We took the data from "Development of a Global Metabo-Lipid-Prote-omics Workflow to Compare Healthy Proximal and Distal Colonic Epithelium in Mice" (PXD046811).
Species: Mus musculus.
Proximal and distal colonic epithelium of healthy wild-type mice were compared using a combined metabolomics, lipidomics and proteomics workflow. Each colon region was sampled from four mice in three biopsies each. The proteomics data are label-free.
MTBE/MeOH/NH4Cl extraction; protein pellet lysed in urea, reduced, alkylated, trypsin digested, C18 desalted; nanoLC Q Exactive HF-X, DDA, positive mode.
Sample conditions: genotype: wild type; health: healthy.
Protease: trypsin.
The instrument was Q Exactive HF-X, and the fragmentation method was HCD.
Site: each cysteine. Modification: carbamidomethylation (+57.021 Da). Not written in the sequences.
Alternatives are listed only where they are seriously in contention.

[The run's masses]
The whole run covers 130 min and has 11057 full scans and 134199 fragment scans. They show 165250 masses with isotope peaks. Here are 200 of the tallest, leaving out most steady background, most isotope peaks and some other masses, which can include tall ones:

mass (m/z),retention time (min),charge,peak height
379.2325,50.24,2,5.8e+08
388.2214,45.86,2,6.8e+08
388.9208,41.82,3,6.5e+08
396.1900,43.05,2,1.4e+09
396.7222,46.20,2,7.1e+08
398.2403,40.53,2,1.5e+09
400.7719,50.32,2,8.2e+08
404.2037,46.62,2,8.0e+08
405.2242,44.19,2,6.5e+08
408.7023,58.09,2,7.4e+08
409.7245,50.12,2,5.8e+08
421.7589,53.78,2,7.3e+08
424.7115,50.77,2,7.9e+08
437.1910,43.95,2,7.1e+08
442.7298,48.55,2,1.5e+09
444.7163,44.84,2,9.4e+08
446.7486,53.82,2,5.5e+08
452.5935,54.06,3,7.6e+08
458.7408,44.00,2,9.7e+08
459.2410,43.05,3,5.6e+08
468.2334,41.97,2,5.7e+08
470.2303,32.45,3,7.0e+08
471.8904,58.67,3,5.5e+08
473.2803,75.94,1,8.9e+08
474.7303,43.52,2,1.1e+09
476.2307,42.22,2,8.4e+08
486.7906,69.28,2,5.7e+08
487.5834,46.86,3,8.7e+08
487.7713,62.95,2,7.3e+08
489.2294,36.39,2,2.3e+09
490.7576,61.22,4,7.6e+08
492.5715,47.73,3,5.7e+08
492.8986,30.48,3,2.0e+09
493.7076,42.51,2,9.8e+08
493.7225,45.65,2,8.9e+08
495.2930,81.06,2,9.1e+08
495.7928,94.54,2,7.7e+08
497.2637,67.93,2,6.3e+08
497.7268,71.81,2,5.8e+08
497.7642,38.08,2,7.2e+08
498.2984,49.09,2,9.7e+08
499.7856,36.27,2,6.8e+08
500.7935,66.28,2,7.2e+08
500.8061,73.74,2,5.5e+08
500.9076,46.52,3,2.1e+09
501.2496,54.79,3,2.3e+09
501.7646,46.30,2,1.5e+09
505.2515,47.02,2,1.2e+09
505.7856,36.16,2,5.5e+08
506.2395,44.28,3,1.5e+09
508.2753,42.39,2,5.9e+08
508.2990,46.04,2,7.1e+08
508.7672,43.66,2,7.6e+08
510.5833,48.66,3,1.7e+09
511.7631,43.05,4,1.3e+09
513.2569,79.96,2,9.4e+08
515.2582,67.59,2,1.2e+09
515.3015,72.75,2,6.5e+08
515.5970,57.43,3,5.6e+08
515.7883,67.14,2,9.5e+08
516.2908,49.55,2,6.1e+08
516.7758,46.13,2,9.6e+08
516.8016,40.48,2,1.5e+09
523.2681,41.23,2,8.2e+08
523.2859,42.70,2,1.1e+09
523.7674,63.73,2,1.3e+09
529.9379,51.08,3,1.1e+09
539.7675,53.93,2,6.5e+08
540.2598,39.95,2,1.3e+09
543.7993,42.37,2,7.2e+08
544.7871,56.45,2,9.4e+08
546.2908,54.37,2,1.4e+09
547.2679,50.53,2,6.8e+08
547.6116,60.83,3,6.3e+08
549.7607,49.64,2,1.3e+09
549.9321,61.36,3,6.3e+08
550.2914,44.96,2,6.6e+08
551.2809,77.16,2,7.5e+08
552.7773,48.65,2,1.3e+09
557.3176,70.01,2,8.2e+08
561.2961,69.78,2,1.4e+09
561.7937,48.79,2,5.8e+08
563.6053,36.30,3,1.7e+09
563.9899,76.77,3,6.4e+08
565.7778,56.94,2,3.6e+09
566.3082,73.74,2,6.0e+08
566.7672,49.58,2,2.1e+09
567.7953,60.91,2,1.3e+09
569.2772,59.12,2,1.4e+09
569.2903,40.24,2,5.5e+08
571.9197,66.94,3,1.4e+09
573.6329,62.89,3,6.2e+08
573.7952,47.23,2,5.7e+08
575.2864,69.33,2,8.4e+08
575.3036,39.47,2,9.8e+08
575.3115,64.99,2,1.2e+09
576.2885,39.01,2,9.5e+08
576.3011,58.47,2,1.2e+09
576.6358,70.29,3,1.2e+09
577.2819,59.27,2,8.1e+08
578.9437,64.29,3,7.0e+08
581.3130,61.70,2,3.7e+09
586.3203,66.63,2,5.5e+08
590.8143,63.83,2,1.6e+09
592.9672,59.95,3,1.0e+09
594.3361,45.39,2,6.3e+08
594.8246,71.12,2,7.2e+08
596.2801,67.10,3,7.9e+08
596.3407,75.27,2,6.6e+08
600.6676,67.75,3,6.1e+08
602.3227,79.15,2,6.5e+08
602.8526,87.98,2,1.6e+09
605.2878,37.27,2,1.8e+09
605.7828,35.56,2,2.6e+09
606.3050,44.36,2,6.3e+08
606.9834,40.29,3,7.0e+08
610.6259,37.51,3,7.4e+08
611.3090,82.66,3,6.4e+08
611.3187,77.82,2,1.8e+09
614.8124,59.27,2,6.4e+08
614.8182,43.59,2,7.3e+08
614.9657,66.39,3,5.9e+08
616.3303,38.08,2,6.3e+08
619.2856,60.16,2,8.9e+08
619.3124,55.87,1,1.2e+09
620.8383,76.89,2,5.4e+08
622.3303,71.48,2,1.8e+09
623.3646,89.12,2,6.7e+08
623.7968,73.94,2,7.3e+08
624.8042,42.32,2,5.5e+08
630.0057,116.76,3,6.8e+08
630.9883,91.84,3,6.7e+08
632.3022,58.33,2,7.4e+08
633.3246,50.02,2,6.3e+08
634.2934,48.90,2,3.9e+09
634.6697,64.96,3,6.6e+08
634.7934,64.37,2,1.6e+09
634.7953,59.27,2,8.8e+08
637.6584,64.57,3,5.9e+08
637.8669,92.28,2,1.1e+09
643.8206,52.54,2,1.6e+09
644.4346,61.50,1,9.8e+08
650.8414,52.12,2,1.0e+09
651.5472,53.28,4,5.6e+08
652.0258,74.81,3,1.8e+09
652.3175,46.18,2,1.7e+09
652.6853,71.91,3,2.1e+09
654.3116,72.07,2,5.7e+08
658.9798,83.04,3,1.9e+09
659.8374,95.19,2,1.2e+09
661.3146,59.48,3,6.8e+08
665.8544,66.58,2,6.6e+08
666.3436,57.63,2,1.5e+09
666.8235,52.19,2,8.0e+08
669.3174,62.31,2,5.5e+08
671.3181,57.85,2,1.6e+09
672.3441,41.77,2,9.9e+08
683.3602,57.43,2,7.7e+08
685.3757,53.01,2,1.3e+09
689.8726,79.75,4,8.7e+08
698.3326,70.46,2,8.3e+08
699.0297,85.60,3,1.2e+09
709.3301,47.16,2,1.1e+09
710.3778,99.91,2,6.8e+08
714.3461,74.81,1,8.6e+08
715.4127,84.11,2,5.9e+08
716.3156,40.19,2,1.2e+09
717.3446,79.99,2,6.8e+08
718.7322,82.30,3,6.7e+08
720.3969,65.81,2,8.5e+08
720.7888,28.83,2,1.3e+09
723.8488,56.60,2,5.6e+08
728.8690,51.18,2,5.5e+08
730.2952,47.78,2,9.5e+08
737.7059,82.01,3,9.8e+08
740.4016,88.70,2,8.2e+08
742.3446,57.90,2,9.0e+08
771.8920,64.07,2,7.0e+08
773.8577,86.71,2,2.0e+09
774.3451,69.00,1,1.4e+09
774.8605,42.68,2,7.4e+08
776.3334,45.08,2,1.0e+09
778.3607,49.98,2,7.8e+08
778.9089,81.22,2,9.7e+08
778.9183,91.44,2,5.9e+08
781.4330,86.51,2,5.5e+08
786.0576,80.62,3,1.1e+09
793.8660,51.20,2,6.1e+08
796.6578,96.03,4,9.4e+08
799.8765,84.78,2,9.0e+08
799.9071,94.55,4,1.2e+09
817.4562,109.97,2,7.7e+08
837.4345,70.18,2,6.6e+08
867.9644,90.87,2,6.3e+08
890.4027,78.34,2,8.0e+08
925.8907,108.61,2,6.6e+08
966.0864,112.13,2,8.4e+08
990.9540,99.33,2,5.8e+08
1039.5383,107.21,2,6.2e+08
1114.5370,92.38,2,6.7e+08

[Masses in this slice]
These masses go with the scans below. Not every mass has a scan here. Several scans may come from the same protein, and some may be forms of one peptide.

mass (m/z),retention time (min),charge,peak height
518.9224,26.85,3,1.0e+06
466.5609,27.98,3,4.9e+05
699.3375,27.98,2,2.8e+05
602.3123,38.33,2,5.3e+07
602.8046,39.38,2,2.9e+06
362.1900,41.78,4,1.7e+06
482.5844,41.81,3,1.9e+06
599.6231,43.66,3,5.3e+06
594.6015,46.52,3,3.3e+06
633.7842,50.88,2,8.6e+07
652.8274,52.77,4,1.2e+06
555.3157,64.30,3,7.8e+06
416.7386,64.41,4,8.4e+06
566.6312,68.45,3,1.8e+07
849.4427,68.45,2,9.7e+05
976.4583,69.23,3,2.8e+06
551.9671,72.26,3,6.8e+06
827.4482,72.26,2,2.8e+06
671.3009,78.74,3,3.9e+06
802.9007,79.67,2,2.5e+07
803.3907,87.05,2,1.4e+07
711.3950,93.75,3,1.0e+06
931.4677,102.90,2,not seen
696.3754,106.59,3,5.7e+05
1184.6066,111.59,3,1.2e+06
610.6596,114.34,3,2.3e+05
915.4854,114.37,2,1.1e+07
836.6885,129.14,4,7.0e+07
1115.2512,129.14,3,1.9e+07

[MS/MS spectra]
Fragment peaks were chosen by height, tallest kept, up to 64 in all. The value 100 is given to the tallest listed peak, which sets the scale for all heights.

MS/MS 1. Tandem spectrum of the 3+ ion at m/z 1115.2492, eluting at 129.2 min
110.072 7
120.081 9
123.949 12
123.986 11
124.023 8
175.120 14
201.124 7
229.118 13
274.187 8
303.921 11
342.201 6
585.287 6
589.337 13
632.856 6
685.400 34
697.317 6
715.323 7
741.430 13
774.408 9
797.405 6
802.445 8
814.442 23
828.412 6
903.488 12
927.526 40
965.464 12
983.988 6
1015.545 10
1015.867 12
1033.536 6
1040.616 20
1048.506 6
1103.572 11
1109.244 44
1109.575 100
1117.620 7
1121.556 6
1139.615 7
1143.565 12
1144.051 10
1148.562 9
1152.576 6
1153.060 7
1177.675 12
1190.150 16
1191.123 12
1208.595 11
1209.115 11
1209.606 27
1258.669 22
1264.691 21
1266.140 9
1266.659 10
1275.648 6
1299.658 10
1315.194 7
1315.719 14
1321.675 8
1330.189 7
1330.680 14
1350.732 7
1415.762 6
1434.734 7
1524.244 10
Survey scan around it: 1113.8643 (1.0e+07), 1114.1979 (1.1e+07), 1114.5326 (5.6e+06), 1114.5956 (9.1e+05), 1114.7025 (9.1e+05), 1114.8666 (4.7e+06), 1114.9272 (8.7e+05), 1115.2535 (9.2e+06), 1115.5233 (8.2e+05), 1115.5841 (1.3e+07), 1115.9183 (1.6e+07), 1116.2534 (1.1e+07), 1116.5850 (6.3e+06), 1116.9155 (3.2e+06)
Sequence: EGISQEALHTQMLTAVQEISHLIEPLASAAR - very likely, 90%
Source protein: Talin-1 (Tln1, P26039)
Fragment annotation: 175.120: y1; 685.400: y7; 814.442: y8; 927.526: y9; 1040.616: y10; 1177.675: y11; 589.337: y11^2; 1264.691: y12; 632.856: y12^2; 1139.615: y21^2; 1190.150: y22^2; 1258.669: y23^2; 1315.194: y24^2; 1350.732: y25^2; 715.323: b7; 828.412: b8; 965.464: b9; 983.988: b18^2; 1152.576: b21^2; 1209.115: b22^2; 1330.189: b24^2; 797.405: y8-NH3; 697.317: b7-H2O; 1048.506: b10-H2O; 1143.565: b21-H2O^2; 1144.051: b21-NH3^2; 1321.675: b24-NH3^2; 1109.244: p-H2O^3; 1109.575: p-NH3^3; 201.124: int(IS); 110.072: imm. H; 1209.606: b22^2 13C; 1330.680: b24^2 13C

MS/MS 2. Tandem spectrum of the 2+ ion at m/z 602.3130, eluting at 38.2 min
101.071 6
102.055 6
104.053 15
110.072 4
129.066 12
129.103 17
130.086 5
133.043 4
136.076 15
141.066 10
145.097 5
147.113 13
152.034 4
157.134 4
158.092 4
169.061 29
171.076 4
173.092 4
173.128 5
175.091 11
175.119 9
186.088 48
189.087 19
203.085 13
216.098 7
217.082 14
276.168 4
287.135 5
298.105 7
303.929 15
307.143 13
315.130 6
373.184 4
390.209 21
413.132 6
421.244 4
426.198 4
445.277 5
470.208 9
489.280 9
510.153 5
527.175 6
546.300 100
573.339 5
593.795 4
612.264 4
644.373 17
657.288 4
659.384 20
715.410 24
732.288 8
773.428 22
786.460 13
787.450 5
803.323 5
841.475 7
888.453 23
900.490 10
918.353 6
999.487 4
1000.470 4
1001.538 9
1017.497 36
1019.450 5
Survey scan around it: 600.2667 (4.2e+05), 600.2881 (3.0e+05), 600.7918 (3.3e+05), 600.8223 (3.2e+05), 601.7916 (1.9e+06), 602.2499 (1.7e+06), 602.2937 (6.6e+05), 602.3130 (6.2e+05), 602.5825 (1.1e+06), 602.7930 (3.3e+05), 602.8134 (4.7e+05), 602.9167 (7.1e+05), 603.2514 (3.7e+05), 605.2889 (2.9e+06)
Sequence: MATNAAAQNAIK - near certain, 99%
Source protein: Talin-1 (Tln1, P26039)
Fragment annotation: 147.113: y1; 445.277: y4; 573.339: y5; 644.373: y6; 715.410: y7; 900.490: y9; 1001.538: y10; 203.085: b2; 129.103: y1-H2O; 130.086: y1-NH3; 175.091: a2; 593.795: p-NH3^2; 101.071: imm. Q; 104.053: imm. M
Likely co-fragmented peptide: SENKNEGQDAMMYCK [z=3] - 217.082: b2; 307.143: y2; 470.208: y3; 732.288: y5; 803.323: y6; 918.353: y7

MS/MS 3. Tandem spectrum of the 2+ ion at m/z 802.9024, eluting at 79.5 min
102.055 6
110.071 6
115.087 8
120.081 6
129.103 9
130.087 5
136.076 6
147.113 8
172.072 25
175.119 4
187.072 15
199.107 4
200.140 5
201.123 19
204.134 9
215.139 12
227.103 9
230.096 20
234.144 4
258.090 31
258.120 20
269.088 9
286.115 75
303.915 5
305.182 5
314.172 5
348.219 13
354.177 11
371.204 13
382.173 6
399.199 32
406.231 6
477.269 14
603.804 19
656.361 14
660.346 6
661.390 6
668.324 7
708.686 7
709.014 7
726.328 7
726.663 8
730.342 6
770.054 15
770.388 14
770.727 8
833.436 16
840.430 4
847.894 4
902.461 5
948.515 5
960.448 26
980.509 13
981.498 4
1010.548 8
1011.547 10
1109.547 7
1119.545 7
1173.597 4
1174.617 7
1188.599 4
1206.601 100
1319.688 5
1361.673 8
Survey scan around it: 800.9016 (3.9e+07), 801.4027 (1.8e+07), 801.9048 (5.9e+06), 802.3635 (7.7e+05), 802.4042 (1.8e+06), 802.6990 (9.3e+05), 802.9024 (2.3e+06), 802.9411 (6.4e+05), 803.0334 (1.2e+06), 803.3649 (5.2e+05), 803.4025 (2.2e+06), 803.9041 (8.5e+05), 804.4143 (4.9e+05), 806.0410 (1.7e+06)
Sequence: NGNLPEFGDAIATASK - near certain, 99%
Source protein: Talin-1 (Tln1, P26039)
Fragment annotation: 147.113: y1; 234.144: y2; 305.182: y3; 406.231: y4; 477.269: y5; 661.390: y7; 833.436: y9; 980.509: y10; 1109.547: y11; 1206.601: y12; 603.804: y12^2; 1319.688: y13; 660.346: y13^2; 172.072: b2; 286.115: b3; 399.199: b4; 129.103: y1-H2O; 130.087: y1-NH3; 1188.599: y12-H2O; 269.088: b3-NH3; 382.173: b4-NH3; 258.120: a3; 371.204: a4; 187.072: int(DA); 199.107: int(PE-CO); 227.103: int(PE); 102.055: imm. E; 120.081: imm. F

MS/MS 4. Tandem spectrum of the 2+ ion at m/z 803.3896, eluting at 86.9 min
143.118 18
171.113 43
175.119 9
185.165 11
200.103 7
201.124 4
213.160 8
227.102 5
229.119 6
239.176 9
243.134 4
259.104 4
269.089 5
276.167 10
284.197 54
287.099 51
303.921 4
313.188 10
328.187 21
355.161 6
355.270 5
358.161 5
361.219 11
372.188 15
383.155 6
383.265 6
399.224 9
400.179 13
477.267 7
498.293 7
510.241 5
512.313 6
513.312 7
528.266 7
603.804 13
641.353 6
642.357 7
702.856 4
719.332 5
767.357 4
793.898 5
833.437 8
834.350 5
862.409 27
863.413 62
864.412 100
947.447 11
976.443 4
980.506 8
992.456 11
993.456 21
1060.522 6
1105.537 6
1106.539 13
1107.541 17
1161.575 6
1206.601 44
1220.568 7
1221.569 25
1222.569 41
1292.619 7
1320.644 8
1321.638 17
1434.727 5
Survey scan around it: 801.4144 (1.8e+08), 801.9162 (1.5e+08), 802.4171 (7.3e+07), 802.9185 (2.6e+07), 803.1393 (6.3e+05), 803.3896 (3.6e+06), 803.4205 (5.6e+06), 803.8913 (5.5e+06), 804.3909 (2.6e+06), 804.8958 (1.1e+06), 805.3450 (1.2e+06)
Relative to scan 3, the neutral mass is about 0.97 Da heavier. The peaks in common include scan 3's y5, y9, y10, y12 and y12^2. Shifted by that mass: scan 3's b4 to 400.179.
Sequence: N(+0.98)GNLPEFGDAIATASK - toss-up, 55%; or NGN(+0.98)LPEFGDAIATASK - long shot, 35%
Source protein: Talin-1 (Tln1, P26039)
Fragment annotation (top candidate): 477.267: y5; 833.437: y9; 980.506: y10; 1206.601: y12; 603.804: y12^2; 287.099: b3; 400.179: b4; 269.089: b3-H2O; 383.155: b4-NH3; 259.104: a3; 372.188: a4

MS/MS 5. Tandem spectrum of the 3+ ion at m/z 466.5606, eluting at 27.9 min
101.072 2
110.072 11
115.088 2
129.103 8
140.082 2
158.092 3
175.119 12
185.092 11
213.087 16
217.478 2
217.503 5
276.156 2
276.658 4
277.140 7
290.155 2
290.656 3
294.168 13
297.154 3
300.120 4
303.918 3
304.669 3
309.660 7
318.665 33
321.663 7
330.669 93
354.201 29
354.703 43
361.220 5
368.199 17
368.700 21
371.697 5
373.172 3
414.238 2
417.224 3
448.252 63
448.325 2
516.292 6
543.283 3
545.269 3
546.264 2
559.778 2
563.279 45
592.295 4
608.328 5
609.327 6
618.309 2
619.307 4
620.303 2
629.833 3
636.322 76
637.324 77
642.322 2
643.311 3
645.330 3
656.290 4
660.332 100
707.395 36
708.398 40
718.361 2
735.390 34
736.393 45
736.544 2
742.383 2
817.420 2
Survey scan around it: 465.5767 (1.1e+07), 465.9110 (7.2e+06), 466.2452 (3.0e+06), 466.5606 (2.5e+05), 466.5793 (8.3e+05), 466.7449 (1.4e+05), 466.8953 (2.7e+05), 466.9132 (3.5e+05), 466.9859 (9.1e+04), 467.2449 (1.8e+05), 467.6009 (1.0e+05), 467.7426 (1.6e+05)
Sequence: KEDPADPEVNQR - very likely, 90%
Source protein: KN motif and ankyrin repeat domain-containing protein 2 (Kank2, Q8BX02)
Fragment annotation: 175.119: y1; 417.224: y3; 516.292: y4; 645.330: y5; 742.383: y6; 371.697: y6^2; 373.172: b3; 656.290: b6; 158.092: y1-NH3; 101.072: imm. Q
Likely co-fragmented peptide: HRPSTGVPDSSVR [z=3] - 294.168: b2; 361.220: y3; 448.252: y4; 563.279: y5; 636.322: b6; 660.332: y6; 735.390: b7

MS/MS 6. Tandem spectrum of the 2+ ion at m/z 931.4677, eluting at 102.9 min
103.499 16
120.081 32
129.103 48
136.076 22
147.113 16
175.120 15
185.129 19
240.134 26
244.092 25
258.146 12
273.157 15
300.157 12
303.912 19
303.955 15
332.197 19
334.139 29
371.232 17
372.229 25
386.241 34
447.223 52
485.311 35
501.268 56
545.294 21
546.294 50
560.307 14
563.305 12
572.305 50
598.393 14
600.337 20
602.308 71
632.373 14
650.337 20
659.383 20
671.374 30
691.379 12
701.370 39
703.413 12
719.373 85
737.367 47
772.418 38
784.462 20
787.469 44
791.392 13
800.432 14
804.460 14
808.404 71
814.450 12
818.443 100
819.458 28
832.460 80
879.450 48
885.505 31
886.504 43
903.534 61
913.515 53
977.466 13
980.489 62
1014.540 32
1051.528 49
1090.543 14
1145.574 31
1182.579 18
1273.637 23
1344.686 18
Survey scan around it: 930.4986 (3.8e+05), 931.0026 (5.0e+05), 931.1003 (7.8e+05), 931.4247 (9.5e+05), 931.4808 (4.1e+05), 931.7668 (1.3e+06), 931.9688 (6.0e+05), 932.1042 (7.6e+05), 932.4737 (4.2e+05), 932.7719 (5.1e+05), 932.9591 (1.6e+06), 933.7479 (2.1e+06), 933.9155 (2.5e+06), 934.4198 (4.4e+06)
Sequence: LAADFAQMELAVGPLCR - near certain, 99%
Source protein: Conserved oligomeric Golgi complex subunit 5 (Cog5, Q8C0L8)
Fragment annotation: 175.120: y1; 545.294: y4; 602.308: y5; 701.370: y6; 772.418: y7; 885.505: y8; 1014.540: y9; 1145.574: y10; 1273.637: y11; 1344.686: y12; 185.129: b2; 1090.543: b10; 737.367: y13-H2O^2; 334.139: int(ADF); 120.081: imm. F

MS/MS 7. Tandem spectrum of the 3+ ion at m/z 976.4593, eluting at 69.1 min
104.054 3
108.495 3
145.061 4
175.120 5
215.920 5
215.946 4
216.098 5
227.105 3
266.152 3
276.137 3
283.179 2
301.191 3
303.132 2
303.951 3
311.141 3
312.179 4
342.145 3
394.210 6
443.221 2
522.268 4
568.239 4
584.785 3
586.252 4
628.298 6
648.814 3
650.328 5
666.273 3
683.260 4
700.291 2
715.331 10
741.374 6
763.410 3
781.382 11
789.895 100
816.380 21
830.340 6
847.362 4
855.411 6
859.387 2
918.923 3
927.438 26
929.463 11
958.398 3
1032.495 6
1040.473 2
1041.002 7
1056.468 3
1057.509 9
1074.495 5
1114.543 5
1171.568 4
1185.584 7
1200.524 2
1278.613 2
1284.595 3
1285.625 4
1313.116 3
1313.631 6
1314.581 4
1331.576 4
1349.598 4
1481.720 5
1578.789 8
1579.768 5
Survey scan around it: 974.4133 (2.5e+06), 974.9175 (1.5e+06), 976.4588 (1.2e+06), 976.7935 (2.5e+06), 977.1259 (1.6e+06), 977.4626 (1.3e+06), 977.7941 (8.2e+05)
Sequence: SGASGPENFQVGSMPPAQQQITSGQMHR - near certain, 99%
Source protein: Talin-1 (Tln1, P26039)
Fragment annotation: 175.120: y1; 312.179: y2; 443.221: y3; 628.298: y5; 715.331: y6; 816.380: y7; 929.463: y8; 1057.509: y9; 1185.584: y10; 1313.631: y11; 1481.720: y13; 741.374: y13^2; 1578.789: y14; 789.895: y14^2; 855.411: y15^2; 927.438: y17^2; 1041.002: y19^2; 1114.543: y20^2; 1171.568: y21^2; 1284.595: y23^2; 1313.116: y24^2; 145.061: b2; 216.098: b3; 303.132: b4; 586.252: b7; 700.291: b8; 847.362: b9; 1074.495: b11; 1349.598: b14; 584.785: y10-NH3^2; 648.814: y11-NH3^2; 781.382: y14-NH3^2; 918.923: y17-NH3^2; 1032.495: y19-NH3^2; 342.145: b5-H2O; 568.239: b7-H2O; 683.260: b8-NH3; 830.340: b9-NH3; 958.398: b10-NH3; 1056.468: b11-H2O; 1200.524: b13-H2O; 1331.576: b14-H2O; 227.105: int(PE); 266.152: int(PPA); 276.137: int(FQ); 394.210: int(PPAQ); 522.268: int(PPAQQ); 650.328: int(PPAQQQ); 104.054: imm. M

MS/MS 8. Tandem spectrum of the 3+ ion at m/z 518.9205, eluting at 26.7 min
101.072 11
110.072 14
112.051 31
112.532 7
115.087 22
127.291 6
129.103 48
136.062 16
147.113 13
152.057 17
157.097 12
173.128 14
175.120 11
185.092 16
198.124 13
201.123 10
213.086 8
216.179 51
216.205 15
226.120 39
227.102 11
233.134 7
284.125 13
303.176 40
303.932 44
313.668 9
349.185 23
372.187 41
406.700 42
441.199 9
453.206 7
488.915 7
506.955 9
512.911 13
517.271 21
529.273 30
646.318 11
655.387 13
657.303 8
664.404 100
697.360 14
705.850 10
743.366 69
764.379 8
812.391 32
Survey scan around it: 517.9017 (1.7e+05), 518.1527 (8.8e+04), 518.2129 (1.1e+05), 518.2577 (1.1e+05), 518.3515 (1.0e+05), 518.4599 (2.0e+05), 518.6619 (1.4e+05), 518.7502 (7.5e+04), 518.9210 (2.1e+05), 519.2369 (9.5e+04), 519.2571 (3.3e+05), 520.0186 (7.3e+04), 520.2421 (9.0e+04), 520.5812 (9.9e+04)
Sequence: RKEDPADPEVN(+0.98)QR - near certain, 98%
Source protein: KN motif and ankyrin repeat domain-containing protein 2 (Kank2, Q8BX02)
Fragment annotation: 175.120: y1; 303.176: y2; 517.271: y4; 646.318: y5; 743.366: y6; 372.187: y6^2; 529.273: b4; 313.668: b5^2; 697.360: b6; 349.185: b6^2; 812.391: b7; 406.700: b7^2; 512.911: p-H2O^3; 284.125: int(DPA); 441.199: int(DPEV); 101.072: imm. Q

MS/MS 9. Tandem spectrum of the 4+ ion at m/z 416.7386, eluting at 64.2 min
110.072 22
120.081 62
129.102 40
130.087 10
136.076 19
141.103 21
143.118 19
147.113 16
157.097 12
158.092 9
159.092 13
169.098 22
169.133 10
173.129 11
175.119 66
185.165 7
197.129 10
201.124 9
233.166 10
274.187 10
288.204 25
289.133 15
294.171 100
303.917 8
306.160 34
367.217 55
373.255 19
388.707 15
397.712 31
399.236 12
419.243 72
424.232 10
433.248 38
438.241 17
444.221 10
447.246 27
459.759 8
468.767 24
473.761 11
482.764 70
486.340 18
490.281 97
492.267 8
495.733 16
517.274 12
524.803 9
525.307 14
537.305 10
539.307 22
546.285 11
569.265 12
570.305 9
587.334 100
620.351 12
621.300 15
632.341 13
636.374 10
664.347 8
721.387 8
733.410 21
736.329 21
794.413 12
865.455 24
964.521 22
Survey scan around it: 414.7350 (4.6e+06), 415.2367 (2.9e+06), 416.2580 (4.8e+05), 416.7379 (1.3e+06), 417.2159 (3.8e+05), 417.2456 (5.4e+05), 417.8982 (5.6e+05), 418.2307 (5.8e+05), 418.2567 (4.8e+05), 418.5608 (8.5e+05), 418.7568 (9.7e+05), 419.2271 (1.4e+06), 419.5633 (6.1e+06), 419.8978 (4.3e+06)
Sequence: VGKVEHGSVALPAIMR - near certain, 99%
Source protein: Talin-1 (Tln1, P26039)
Fragment annotation: 175.119: y1; 306.160: y2; 419.243: y3; 490.281: y4; 587.334: y5; 294.171: y5^2; 157.097: b2; 794.413: b8; 397.712: b8^2; 447.246: b9^2; 964.521: b10; 482.764: b10^2; 539.307: b11^2; 158.092: y1-NH3; 289.133: y2-NH3; 570.305: y5-NH3; 388.707: b8-H2O^2; 438.241: b9-H2O^2; 473.761: b10-H2O^2; 129.102: a2; 141.103: int(PA-CO); 169.098: int(PA); 110.072: imm. H

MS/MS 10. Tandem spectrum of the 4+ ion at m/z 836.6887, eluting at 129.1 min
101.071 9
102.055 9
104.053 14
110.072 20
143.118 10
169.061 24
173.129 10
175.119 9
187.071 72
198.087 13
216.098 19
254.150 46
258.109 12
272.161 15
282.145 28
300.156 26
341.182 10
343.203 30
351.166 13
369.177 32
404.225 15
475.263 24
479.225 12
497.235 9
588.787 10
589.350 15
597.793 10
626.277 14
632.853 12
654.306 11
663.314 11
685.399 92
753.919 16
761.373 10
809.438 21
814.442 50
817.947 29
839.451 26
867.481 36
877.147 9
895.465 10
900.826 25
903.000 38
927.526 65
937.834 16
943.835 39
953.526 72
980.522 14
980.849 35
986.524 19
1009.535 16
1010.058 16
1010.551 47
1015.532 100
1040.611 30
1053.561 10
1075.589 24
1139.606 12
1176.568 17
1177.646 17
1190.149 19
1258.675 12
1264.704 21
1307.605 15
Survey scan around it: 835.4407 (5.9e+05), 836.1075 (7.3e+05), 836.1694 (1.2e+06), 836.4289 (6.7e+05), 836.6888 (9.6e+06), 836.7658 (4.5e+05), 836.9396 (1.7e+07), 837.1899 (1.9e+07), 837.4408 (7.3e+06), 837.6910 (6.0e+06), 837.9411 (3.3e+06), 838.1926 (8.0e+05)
The same neutral mass as scan 1, in a different charge state and at about the same time. Recurring here: scan 1's y8, y9, y10, y12, y12^2, y21^2, y22^2 and y23^2.
Sequence: EGISQEALHTQMLTAVQEISHLIEPLASAAR - near certain, 99%
Source protein: Talin-1 (Tln1, P26039)
Fragment annotation: 175.119: y1; 404.225: y4; 475.263: y5; 685.399: y7; 343.203: y7^2; 814.442: y8; 927.526: y9; 1040.611: y10; 1264.704: y12; 632.853: y12^2; 753.919: y14^2; 817.947: y15^2; 867.481: y16^2; 903.000: y17^2; 953.526: y18^2; 1010.058: y19^2; 1075.589: y20^2; 1139.606: y21^2; 1190.149: y22^2; 1258.675: y23^2; 839.451: y23^3; 877.147: y24^3; 900.826: y25^3; 943.835: y26^3; 986.524: y27^3; 1015.532: y28^3; 187.071: b2; 300.156: b3; 597.793: b11^2; 663.314: b12^2; 980.849: b27^3; 809.438: y15-NH3^2; 169.061: b2-H2O; 282.145: b3-H2O; 369.177: b4-H2O; 497.235: b5-H2O; 626.277: b6-H2O; 1176.568: b11-H2O; 588.787: b11-H2O^2; 1307.605: b12-H2O; 654.306: b12-H2O^2; 761.373: b14-H2O^2; 102.055: a1; 272.161: a3; 198.087: int(SQ-H2O); 216.098: int(SQ); 258.109: int(QE); 101.071: imm. Q; 104.053: imm. M; 110.072: imm. H

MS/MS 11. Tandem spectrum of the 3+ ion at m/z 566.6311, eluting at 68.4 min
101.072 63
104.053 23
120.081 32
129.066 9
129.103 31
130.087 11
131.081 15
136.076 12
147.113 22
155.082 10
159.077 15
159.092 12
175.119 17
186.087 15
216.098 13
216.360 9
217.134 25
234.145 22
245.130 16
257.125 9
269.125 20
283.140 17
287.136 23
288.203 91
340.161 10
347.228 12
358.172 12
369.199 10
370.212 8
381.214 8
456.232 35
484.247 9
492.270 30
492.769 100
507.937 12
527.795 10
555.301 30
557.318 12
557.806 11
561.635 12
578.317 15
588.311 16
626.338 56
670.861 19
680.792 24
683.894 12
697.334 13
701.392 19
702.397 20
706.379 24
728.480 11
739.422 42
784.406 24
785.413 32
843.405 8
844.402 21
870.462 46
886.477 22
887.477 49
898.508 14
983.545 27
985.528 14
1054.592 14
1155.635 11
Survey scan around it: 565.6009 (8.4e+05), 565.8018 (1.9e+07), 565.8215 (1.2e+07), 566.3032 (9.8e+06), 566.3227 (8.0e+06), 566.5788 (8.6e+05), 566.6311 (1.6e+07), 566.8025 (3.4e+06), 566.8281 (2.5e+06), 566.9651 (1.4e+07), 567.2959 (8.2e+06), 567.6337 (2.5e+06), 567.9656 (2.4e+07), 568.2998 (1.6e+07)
Sequence: ASQAGQTALMLAVSHGR - near certain, 99%
Source protein: KN motif and ankyrin repeat domain-containing protein 2 (Kank2, Q8BX02) (or a close relative)
Fragment annotation: 175.119: y1; 369.199: y3; 456.232: y4; 555.301: y5; 626.338: y6; 739.422: y7; 370.212: y7^2; 870.462: y8; 983.545: y9; 1054.592: y10; 527.795: y10^2; 1155.635: y11; 578.317: y11^2; 670.861: y13^2; 706.379: y14^2; 159.077: b2; 287.136: b3; 358.172: b4; 269.125: b3-H2O; 340.161: b4-H2O; 697.334: b8-H2O; 131.081: a2; 257.125: int(QAG); 101.072: imm. Q; 104.053: imm. M
Likely co-fragmented peptide: FPGQLNADLR [z=2] - 245.130: b2; 288.203: y2; 588.311: y5; 701.392: y6; 843.405: b8; 886.477: y8

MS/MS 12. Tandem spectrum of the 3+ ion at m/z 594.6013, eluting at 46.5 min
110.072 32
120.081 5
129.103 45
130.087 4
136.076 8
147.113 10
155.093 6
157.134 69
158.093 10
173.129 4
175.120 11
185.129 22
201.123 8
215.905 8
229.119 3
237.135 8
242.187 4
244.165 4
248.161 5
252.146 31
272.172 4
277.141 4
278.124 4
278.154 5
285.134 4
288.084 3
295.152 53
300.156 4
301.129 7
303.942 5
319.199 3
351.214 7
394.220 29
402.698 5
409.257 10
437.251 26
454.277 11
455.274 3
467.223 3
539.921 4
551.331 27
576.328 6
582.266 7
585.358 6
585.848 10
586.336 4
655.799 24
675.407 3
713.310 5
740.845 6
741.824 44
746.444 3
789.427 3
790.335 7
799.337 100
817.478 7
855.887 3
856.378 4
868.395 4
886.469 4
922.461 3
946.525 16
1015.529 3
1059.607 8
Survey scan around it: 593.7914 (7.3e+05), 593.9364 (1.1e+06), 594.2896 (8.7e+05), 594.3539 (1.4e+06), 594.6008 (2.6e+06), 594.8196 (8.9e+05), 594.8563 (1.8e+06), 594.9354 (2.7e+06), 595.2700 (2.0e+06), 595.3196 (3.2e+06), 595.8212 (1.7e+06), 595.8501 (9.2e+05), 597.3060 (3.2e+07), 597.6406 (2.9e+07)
Sequence: ALDGDFTEENRAQCR - near certain, 99%
Source protein: Talin-1 (Tln1, P26039)
Fragment annotation: 175.120: y1; 402.698: y6^2; 467.223: y7^2; 582.266: y9^2; 655.799: y10^2; 713.310: y11^2; 741.824: y12^2; 799.337: y13^2; 855.887: y14^2; 185.129: b2; 300.156: b3; 158.093: y1-NH3; 790.335: y13-H2O^2; 157.134: a2; 201.123: int(LD-CO); 229.119: int(LD); 288.084: int(DGD); 120.081: imm. F
Likely co-fragmented peptide: KLEAAATALATK [z=2] - 147.113: y1; 242.187: b2; 248.161: y2; 319.199: y3; 675.407: y7; 746.444: y8; 817.478: y9; 946.525: y10; 1059.607: y11

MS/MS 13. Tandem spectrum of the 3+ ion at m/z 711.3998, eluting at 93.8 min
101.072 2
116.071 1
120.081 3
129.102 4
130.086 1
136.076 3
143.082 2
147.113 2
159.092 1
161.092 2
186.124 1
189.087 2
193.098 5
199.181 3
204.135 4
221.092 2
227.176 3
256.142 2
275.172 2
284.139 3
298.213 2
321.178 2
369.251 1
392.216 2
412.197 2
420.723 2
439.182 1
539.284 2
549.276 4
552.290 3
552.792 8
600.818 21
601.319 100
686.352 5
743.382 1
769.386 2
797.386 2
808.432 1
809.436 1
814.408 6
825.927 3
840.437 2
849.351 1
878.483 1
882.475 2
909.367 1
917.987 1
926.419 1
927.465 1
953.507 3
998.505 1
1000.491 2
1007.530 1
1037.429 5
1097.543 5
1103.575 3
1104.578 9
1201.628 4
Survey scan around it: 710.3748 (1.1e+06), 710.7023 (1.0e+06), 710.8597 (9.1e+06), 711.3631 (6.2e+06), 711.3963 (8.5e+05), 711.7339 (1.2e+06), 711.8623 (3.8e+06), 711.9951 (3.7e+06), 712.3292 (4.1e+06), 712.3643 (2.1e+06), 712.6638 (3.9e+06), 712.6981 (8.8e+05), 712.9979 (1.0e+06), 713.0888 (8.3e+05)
Sequence: LLAALLEDEGGN(-17.03)GRPLLQAAK - long shot, 20%; or LLAALLEDEGGNGRPLLQ(-17.03)AAK - long shot, 15%
Source protein: Talin-1 (Tln1, P26039), if the peptide is right
Fragment annotation (top candidate): 147.113: y1; 769.386: y15^2; 825.927: y16^2; 882.475: y17^2; 917.987: y18^2; 953.507: y19^2; 227.176: b2; 298.213: b3; 369.251: b4; 129.102: y1-H2O; 130.086: y1-NH3; 199.181: a2; 101.072: imm. Q

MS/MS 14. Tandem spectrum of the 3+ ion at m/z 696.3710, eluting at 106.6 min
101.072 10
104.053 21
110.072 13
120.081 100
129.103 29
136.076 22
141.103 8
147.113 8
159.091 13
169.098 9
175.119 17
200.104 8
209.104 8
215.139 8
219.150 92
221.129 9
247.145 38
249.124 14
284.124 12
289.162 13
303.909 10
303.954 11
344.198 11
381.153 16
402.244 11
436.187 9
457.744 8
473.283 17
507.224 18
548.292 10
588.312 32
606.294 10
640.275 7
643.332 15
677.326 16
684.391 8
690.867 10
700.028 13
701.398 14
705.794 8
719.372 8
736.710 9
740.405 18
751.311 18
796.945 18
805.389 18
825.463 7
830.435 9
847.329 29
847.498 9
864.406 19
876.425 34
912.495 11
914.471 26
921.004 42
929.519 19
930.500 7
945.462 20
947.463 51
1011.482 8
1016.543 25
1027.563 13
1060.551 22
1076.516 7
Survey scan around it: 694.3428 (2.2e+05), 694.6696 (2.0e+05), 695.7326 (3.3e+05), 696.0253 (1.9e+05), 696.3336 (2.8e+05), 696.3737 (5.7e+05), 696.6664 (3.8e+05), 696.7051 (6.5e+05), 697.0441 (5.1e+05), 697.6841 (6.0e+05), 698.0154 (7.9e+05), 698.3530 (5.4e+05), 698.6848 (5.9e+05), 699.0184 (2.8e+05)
Sequence: EKMVGGIAQIIAAQEEMLR - very likely, 90%
Source protein: Talin-1 (Tln1, P26039)
Fragment annotation: 175.119: y1; 548.292: y4; 677.326: y5; 805.389: y6; 876.425: y7; 947.463: y8; 1060.551: y9; 914.471: b9; 457.744: b9^2; 1027.563: b10; 101.072: imm. Q; 104.053: imm. M
Likely co-fragmented peptide: DHQPCIIFMDEIDAIGGR [z=3] - 289.162: y3; 381.153: b3; 402.244: y4; 473.283: y5; 588.312: y6; 701.398: y7; 830.435: y8; 864.406: b7; 945.462: y9

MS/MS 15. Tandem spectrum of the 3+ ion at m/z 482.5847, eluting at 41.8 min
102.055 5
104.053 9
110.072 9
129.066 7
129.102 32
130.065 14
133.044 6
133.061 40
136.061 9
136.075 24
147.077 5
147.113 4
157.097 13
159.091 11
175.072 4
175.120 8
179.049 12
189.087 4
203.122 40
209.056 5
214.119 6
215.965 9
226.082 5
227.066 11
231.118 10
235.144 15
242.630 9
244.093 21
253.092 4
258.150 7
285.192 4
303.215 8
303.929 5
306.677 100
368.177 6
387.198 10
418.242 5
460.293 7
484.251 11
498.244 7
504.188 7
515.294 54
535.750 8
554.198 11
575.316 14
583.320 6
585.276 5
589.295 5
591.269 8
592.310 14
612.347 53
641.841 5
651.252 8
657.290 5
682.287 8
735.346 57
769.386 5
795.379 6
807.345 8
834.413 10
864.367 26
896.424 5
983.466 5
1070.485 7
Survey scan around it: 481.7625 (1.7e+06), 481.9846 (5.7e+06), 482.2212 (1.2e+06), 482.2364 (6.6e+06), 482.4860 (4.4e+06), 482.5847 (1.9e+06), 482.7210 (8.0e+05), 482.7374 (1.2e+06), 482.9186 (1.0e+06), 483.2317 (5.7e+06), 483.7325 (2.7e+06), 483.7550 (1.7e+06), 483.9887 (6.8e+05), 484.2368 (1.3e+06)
Sequence: YVDDIEKGHTLR - very likely, 90%
Source protein: KN motif and ankyrin repeat domain-containing protein 2 (Kank2, Q8BX02)
Fragment annotation: 175.120: y1; 583.320: y5; 592.310: y10^2; 641.841: y11^2; 235.144: a2; 102.055: imm. E; 110.072: imm. H; 136.075: imm. Y
Likely co-fragmented peptide: VGGVFHSTC [z=2] - 157.097: b2; 179.049: y1; 214.119: b3; 504.188: y4; 651.252: y5; 807.345: y7; 864.367: y8

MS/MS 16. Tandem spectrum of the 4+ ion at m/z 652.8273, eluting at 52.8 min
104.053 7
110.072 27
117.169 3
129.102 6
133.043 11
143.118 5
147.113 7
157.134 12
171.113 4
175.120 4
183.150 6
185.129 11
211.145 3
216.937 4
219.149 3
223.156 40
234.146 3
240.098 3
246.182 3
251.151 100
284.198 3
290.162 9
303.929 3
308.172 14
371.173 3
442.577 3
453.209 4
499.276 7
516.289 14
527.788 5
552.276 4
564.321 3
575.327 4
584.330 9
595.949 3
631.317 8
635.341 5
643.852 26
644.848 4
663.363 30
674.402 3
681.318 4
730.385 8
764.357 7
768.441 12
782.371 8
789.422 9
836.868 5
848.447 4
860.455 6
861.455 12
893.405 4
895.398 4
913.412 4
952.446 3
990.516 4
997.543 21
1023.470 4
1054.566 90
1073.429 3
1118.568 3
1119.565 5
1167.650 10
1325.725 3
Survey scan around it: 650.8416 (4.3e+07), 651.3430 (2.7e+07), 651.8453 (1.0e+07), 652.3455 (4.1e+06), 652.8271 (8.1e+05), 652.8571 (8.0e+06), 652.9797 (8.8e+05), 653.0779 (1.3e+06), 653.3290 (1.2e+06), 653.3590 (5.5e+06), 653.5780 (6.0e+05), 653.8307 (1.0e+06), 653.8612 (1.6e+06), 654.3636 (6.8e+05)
Sequence: SHEVVETMCPLPTATTGNVHTAKK - very likely, 90%
Source protein: KN motif and ankyrin repeat domain-containing protein 2 (Kank2, Q8BX02)
Fragment annotation: 147.113: y1; 564.321: y11^2; 1325.725: y13; 663.363: y13^2; 442.577: y13^3; 768.441: y15^2; 848.447: y16^2; 453.209: b4; 552.276: b5; 681.318: b6; 782.371: b7; 913.412: b8; 1073.429: b9; 129.102: y1-H2O; 1119.565: y21-NH3^2; 764.357: b7-H2O; 895.398: b8-H2O; 371.173: int(CPL); 104.053: imm. M; 110.072: imm. H; 133.043: imm. C(cam)

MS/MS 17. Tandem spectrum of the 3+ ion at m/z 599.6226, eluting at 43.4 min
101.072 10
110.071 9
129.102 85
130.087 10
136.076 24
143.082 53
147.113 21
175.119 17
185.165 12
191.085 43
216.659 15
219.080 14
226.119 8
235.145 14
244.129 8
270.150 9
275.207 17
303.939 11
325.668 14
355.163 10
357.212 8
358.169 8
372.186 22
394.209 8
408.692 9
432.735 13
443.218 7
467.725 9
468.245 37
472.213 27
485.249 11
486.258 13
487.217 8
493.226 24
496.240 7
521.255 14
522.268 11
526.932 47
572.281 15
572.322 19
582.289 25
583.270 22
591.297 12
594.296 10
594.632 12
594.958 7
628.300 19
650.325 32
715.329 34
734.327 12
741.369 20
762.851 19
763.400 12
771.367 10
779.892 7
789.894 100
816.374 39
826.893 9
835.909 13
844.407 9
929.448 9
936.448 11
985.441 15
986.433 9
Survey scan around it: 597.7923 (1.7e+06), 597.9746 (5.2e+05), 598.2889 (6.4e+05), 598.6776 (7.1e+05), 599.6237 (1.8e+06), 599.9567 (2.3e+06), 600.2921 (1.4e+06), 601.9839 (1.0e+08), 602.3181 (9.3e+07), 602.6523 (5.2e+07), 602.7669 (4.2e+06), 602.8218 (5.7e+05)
Compared with scan 7, this peptide measures about 1130.51 Da lighter. Recurring here: that scan's y1, y3, y5, y6, y7, y8, y13^2 and y14^2.
Sequence: SMPPAQQQITSGQMHR - near certain, 99%
Source protein: Talin-1 (Tln1, P26039)
Fragment annotation: 175.119: y1; 443.218: y3; 628.300: y5; 715.329: y6; 358.169: y6^2; 816.374: y7; 408.692: y7^2; 929.448: y8; 741.369: y13^2; 789.894: y14^2; 526.932: y14^3; 219.080: b2; 191.085: a2; 394.209: int(PPAQ); 522.268: int(PPAQQ); 650.325: int(PPAQQQ); 101.072: imm. Q; 110.071: imm. H

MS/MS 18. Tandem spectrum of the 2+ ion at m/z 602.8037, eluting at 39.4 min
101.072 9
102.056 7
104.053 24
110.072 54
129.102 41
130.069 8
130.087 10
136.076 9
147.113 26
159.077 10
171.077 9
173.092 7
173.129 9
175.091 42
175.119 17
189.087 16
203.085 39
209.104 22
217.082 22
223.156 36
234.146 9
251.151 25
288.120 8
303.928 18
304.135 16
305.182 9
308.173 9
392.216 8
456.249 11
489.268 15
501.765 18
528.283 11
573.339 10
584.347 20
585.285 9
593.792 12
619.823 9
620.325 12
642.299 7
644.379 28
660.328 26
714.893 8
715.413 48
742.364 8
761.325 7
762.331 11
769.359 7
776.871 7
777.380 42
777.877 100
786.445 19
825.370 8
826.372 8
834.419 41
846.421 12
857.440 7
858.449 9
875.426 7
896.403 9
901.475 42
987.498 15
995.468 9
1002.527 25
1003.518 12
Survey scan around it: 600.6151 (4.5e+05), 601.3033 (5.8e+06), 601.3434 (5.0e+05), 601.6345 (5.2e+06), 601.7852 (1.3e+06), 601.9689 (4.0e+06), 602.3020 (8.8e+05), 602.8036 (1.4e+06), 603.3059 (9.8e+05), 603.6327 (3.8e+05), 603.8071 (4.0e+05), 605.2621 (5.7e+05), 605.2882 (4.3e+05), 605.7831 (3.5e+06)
Against scan 2, the neutral mass is about 0.98 Da heavier. Recurring here: that scan's b2, y1, y5, y6 and y7. Shifted by that mass: that scan's y9 to 901.475, y10 to 1002.527.
Sequence: MATN(+0.98)AAAQNAIK - near certain, 99%
Source protein: Talin-1 (Tln1, P26039)
Fragment annotation: 147.113: y1; 573.339: y5; 644.379: y6; 715.413: y7; 786.445: y8; 901.475: y9; 1002.527: y10; 501.765: y10^2; 203.085: b2; 304.135: b3; 129.102: y1-H2O; 130.087: y1-NH3; 528.283: y11-H2O^2; 175.091: a2; 593.792: p-H2O^2; 288.120: int(ATN(+0.98)); 101.072: imm. Q; 104.053: imm. M

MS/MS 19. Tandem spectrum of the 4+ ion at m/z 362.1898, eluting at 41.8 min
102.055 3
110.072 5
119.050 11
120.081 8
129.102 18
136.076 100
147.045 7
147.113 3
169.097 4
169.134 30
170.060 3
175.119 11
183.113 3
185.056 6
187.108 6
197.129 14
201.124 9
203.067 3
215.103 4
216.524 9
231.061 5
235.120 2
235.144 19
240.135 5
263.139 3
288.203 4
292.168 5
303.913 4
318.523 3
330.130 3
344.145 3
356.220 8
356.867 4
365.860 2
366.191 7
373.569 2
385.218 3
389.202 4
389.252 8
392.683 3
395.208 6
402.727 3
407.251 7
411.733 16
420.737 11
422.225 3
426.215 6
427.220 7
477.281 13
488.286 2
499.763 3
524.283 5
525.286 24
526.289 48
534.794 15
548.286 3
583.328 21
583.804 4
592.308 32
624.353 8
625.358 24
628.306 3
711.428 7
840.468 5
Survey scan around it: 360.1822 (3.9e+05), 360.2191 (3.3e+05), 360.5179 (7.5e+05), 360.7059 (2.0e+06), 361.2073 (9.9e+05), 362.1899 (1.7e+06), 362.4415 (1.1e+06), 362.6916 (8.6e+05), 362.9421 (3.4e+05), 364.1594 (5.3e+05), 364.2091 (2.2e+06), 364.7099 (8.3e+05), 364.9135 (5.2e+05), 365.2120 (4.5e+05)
Same neutral mass as scan 15, in a different charge state and at about the same time. Recurring here: that scan's y1, y5 and y10^2.
Sequence: YVDDIEKGHTLR - near certain, 99%
Source protein: KN motif and ankyrin repeat domain-containing protein 2 (Kank2, Q8BX02)
Fragment annotation: 175.119: y1; 288.203: y2; 389.252: y3; 583.328: y5; 292.168: y5^2; 711.428: y6; 356.220: y6^2; 840.468: y7; 420.737: y7^2; 477.281: y8^2; 318.523: y8^3; 534.794: y9^2; 356.867: y9^3; 592.308: y10^2; 395.208: y10^3; 263.139: b2; 411.733: y7-H2O^2; 235.144: a2; 187.108: int(VD-CO); 203.067: int(DD-CO); 215.103: int(VD); 231.061: int(DD); 330.130: int(VDD); 344.145: int(DDI); 102.055: imm. E; 110.072: imm. H; 136.076: imm. Y

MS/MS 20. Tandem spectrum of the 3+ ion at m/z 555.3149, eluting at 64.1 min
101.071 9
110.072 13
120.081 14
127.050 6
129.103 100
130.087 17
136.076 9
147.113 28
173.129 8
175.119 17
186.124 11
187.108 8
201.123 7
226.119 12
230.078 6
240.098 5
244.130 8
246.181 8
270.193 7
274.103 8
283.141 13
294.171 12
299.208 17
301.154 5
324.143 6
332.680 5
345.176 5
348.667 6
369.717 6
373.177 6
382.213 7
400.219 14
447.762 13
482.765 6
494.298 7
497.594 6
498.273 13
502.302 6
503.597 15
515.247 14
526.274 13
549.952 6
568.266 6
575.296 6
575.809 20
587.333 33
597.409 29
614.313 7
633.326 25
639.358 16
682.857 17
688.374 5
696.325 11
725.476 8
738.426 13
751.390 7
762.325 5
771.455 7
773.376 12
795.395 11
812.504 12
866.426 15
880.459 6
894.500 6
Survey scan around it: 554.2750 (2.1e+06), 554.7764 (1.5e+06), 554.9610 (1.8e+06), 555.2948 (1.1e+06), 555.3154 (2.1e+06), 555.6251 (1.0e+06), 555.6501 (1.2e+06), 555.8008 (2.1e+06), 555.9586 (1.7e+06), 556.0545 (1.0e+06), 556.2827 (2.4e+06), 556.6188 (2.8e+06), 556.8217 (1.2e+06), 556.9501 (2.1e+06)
Same neutral mass as scan 9, in a different charge state and at about the same time. Recurring here: scan 9's b10^2, y1, y5 and y5^2.
Sequence: VGKVEHGSVALPAIMR - very likely, 90%
Source protein: Talin-1 (Tln1, P26039)
Fragment annotation: 175.119: y1; 587.333: y5; 294.171: y5^2; 771.455: y7; 482.765: b10^2; 129.103: a2; 226.119: int(GSV-H2O); 244.130: int(GSV); 110.072: imm. H
Likely co-fragmented peptide: HWPFQVVNDGDKPK [z=3] - 147.113: y1; 324.143: b2; 568.266: b4; 696.325: b5; 773.376: y7; 795.395: b6

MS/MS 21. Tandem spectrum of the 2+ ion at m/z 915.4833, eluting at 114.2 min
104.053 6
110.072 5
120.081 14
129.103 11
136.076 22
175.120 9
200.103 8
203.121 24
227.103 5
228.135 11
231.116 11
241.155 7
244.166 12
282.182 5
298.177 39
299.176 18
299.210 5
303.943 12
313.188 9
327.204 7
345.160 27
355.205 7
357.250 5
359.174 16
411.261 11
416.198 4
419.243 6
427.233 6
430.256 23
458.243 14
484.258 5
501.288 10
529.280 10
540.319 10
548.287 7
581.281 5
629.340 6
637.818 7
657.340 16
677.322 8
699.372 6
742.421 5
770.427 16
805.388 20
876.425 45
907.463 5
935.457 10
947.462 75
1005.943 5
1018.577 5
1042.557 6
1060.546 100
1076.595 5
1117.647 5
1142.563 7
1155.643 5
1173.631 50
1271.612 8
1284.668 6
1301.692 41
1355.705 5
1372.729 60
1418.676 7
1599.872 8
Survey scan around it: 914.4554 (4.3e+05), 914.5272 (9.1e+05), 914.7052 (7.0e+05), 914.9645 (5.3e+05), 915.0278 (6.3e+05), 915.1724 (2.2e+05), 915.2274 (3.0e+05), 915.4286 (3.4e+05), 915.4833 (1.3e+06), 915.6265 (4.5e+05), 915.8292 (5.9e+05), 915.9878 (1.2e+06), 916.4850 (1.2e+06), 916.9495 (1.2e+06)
Compared with scan 14, the neutral mass is about 257.14 Da lighter. The peaks in common include that scan's y1, y4, y6, y7, y8 and y9. Moved by the same mass: scan 14's b9 to 657.340 (b7 here), b10 to 770.427 (b8 here).
Sequence: MVGGIAQIIAAQEEMLR - near certain, 99%
Source protein: Talin-1 (Tln1, P26039)
Fragment annotation: 175.120: y1; 419.243: y3; 548.287: y4; 805.388: y6; 876.425: y7; 947.462: y8; 1060.546: y9; 1173.631: y10; 1301.692: y11; 1372.729: y12; 231.116: b2; 345.160: b4; 458.243: b5; 529.280: b6; 657.340: b7; 770.427: b8; 1284.668: y11-NH3; 1355.705: y12-NH3; 203.121: a2; 501.288: a6; 629.340: a7; 200.103: int(AQ); 228.135: int(GGI); 313.188: int(IAQ); 327.204: int(VGGI); 104.053: imm. M

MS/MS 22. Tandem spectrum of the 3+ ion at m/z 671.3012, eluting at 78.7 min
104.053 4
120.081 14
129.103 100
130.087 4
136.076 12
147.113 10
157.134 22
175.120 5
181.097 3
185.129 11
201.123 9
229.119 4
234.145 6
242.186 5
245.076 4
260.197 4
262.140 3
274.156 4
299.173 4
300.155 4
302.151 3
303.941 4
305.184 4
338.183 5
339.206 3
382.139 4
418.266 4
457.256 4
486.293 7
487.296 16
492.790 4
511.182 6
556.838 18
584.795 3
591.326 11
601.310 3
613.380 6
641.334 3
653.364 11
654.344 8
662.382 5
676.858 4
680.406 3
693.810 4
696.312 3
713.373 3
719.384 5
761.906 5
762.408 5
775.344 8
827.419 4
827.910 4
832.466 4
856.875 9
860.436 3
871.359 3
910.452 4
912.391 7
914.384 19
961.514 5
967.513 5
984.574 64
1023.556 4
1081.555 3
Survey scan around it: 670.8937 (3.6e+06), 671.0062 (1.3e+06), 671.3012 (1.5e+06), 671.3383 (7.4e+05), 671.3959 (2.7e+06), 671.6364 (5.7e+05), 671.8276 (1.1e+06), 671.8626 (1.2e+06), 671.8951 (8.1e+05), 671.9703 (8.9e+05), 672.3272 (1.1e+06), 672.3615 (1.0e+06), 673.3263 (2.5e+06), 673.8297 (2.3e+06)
Sequence: ALDYYMLRN(+0.98)GDTMEYR - very likely, 85%
Source protein: Talin-1 (Tln1, P26039)
Fragment annotation: 175.120: y1; 338.183: y2; 871.359: y7; 693.810: y11^2; 775.344: y12^2; 856.875: y13^2; 914.384: y14^2; 185.129: b2; 300.155: b3; 157.134: a2; 104.053: imm. M; 136.076: imm. Y

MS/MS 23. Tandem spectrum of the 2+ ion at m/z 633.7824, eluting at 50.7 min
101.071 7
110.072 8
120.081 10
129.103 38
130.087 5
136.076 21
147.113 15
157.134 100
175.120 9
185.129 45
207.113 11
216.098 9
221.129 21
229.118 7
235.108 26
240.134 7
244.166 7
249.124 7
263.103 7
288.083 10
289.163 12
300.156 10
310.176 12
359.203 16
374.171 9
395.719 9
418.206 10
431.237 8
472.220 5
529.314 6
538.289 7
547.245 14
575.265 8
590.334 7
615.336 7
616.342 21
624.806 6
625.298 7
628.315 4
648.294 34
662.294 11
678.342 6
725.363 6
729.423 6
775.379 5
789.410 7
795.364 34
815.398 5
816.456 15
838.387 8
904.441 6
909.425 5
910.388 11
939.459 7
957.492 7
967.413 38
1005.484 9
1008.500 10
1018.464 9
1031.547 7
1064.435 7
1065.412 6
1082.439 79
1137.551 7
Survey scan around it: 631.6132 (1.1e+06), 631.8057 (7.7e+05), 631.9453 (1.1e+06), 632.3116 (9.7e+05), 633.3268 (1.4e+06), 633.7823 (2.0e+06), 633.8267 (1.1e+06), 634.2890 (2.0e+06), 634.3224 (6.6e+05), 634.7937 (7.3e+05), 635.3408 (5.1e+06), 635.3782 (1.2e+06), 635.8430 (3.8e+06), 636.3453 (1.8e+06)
Against scan 12, this peptide measures about 515.23 Da lighter. The peaks in common include that scan's b2, b3 and y1.
Sequence: ALDGDFTEENR - near certain, 99%
Source protein: Talin-1 (Tln1, P26039)
Fragment annotation: 175.120: y1; 289.163: y2; 418.206: y3; 547.245: y4; 648.294: y5; 795.364: y6; 910.388: y7; 967.413: y8; 1082.439: y9; 185.129: b2; 300.156: b3; 1064.435: y9-H2O; 1065.412: y9-NH3; 157.134: a2; 221.129: int(FT-CO); 229.118: int(LD); 235.108: int(DF-CO); 249.124: int(FT); 263.103: int(DF); 288.083: int(DGD); 120.081: imm. F

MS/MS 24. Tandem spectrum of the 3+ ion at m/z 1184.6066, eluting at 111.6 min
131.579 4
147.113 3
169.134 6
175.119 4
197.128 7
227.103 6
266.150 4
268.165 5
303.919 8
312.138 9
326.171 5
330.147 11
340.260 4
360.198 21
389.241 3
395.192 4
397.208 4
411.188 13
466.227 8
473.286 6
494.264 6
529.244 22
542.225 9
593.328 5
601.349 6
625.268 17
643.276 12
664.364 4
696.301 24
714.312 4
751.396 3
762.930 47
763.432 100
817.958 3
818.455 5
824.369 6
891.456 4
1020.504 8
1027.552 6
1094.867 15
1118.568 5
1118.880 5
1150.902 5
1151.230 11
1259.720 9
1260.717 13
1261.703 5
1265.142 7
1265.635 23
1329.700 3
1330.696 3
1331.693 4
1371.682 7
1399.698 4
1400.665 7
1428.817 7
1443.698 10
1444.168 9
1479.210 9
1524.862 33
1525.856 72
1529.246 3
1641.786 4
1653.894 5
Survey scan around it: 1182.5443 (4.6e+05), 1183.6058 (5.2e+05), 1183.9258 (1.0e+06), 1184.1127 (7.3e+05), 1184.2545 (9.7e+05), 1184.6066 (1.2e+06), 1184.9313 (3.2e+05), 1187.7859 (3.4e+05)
Sequence: VPAPEVASGPDPEEEIRMDLSPDLISACLALEK picked at isotope +3 - very likely, 90%
Source protein: KN motif and ankyrin repeat domain-containing protein 2 (Kank2, Q8BX02)
Fragment annotation: 147.113: y1; 389.241: y3; 891.456: y8; 1329.700: y12; 1265.142: y22^2; 1399.698: y25^2; 197.128: b2; 268.165: b3; 494.264: b5; 593.328: b6; 664.364: b7; 751.396: b8; 1020.504: b11; 169.134: a2; 1265.635: y22^2 13C; 1330.696: y12 13C; 1331.693: y12 13C2

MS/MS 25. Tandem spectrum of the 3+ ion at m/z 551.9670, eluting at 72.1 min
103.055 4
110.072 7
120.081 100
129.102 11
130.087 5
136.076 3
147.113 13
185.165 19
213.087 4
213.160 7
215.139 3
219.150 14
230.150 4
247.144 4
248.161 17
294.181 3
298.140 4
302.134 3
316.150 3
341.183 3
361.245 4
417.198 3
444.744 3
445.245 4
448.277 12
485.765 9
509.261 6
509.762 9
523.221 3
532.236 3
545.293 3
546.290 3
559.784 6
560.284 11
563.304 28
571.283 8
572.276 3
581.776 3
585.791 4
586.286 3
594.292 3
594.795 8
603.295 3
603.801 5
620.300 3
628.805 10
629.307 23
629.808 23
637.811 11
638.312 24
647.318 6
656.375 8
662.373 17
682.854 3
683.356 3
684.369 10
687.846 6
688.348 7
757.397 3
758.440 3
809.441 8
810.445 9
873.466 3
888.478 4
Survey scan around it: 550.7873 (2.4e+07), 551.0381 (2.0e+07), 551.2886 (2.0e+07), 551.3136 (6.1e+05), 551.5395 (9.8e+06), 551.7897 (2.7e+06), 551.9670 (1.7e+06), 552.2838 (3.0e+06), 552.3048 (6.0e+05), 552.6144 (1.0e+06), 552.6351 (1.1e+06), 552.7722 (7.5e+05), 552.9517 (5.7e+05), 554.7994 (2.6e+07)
Sequence: ERDLGIPDGEAALVAK - very likely, 90%
Source protein: KN motif and ankyrin repeat domain-containing protein 2 (Kank2, Q8BX02)
Fragment annotation: 147.113: y1; 758.440: y8; 873.466: y9; 485.765: y10^2; 571.283: b5; 684.369: b6; 129.102: y1-H2O; 130.087: y1-NH3; 656.375: a6; 546.290: p-NH3^3
Likely co-fragmented peptide: LVSNHSLHETSSVFVDSLTK [z=4] - 213.160: b2; 248.161: y2; 361.245: y3; 448.277: y4; 563.304: y5; 662.373: y6; 809.441: y7

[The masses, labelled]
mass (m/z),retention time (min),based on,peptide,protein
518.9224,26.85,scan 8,RKEDPADPEVN(+0.98)QR,Kank2
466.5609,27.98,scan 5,KEDPADPEVNQR,Kank2
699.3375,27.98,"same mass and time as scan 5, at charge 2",KEDPADPEVNQR,Kank2
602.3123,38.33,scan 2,MATNAAAQNAIK,Tln1
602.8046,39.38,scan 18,MATN(+0.98)AAAQNAIK,Tln1
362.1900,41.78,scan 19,YVDDIEKGHTLR,Kank2
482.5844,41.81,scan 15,YVDDIEKGHTLR,Kank2
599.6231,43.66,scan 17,SMPPAQQQITSGQMHR,Tln1
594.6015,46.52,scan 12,ALDGDFTEENRAQCR,Tln1
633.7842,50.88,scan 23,ALDGDFTEENR,Tln1
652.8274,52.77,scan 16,SHEVVETMCPLPTATTGNVHTAKK,Kank2
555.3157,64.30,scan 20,VGKVEHGSVALPAIMR,Tln1
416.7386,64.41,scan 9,VGKVEHGSVALPAIMR,Tln1
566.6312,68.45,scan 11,ASQAGQTALMLAVSHGR,Kank2 (or a close relative)
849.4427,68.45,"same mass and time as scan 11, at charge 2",ASQAGQTALMLAVSHGR,Kank2 (or a close relative)
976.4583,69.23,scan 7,SGASGPENFQVGSMPPAQQQITSGQMHR,Tln1
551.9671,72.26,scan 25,ERDLGIPDGEAALVAK,Kank2
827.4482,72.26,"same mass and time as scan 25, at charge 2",ERDLGIPDGEAALVAK,Kank2
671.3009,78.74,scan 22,ALDYYMLRN(+0.98)GDTMEYR,Tln1
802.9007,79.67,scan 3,NGNLPEFGDAIATASK,Tln1
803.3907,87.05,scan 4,N(+0.98)GNLPEFGDAIATASK (site uncertain),Tln1
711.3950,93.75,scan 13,LLAALLEDEGGN(-17.03)GRPLLQAAK (only a guess),"Tln1, if the peptide is right"
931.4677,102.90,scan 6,LAADFAQMELAVGPLCR,Cog5
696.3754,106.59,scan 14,EKMVGGIAQIIAAQEEMLR,Tln1
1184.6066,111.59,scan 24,VPAPEVASGPDPEEEIRMDLSPDLISACLALEK picked at isotope +3,Kank2
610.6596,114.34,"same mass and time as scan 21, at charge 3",MVGGIAQIIAAQEEMLR,Tln1
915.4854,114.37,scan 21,MVGGIAQIIAAQEEMLR,Tln1
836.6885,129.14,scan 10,EGISQEALHTQMLTAVQEISHLIEPLASAAR,Tln1
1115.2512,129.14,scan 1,EGISQEALHTQMLTAVQEISHLIEPLASAAR,Tln1

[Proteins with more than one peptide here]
- Scans 1, 2, 3, 4, 7, 9, 10, 12, 14, 17, 18, 20, 21, 22 and 23: 11 peptides of Talin-1 (Tln1, P26039). These scans cover residues 67-82, 439-482, 899-910, 1416-1431, 1545-1559, 1691-1721 and 2492-2510 of its 2541 residues. Scan 13 may belong here too.
- Scans 5, 8, 11, 15, 16, 19, 24 and 25: 7 peptides of KN motif and ankyrin repeat domain-containing protein 2 (Kank2, Q8BX02). These scans cover residues 49-60, 275-290, 383-406, 478-490, 563-595 and 727-743 of its 843 residues. 1 of the peptides could also come from a close relative.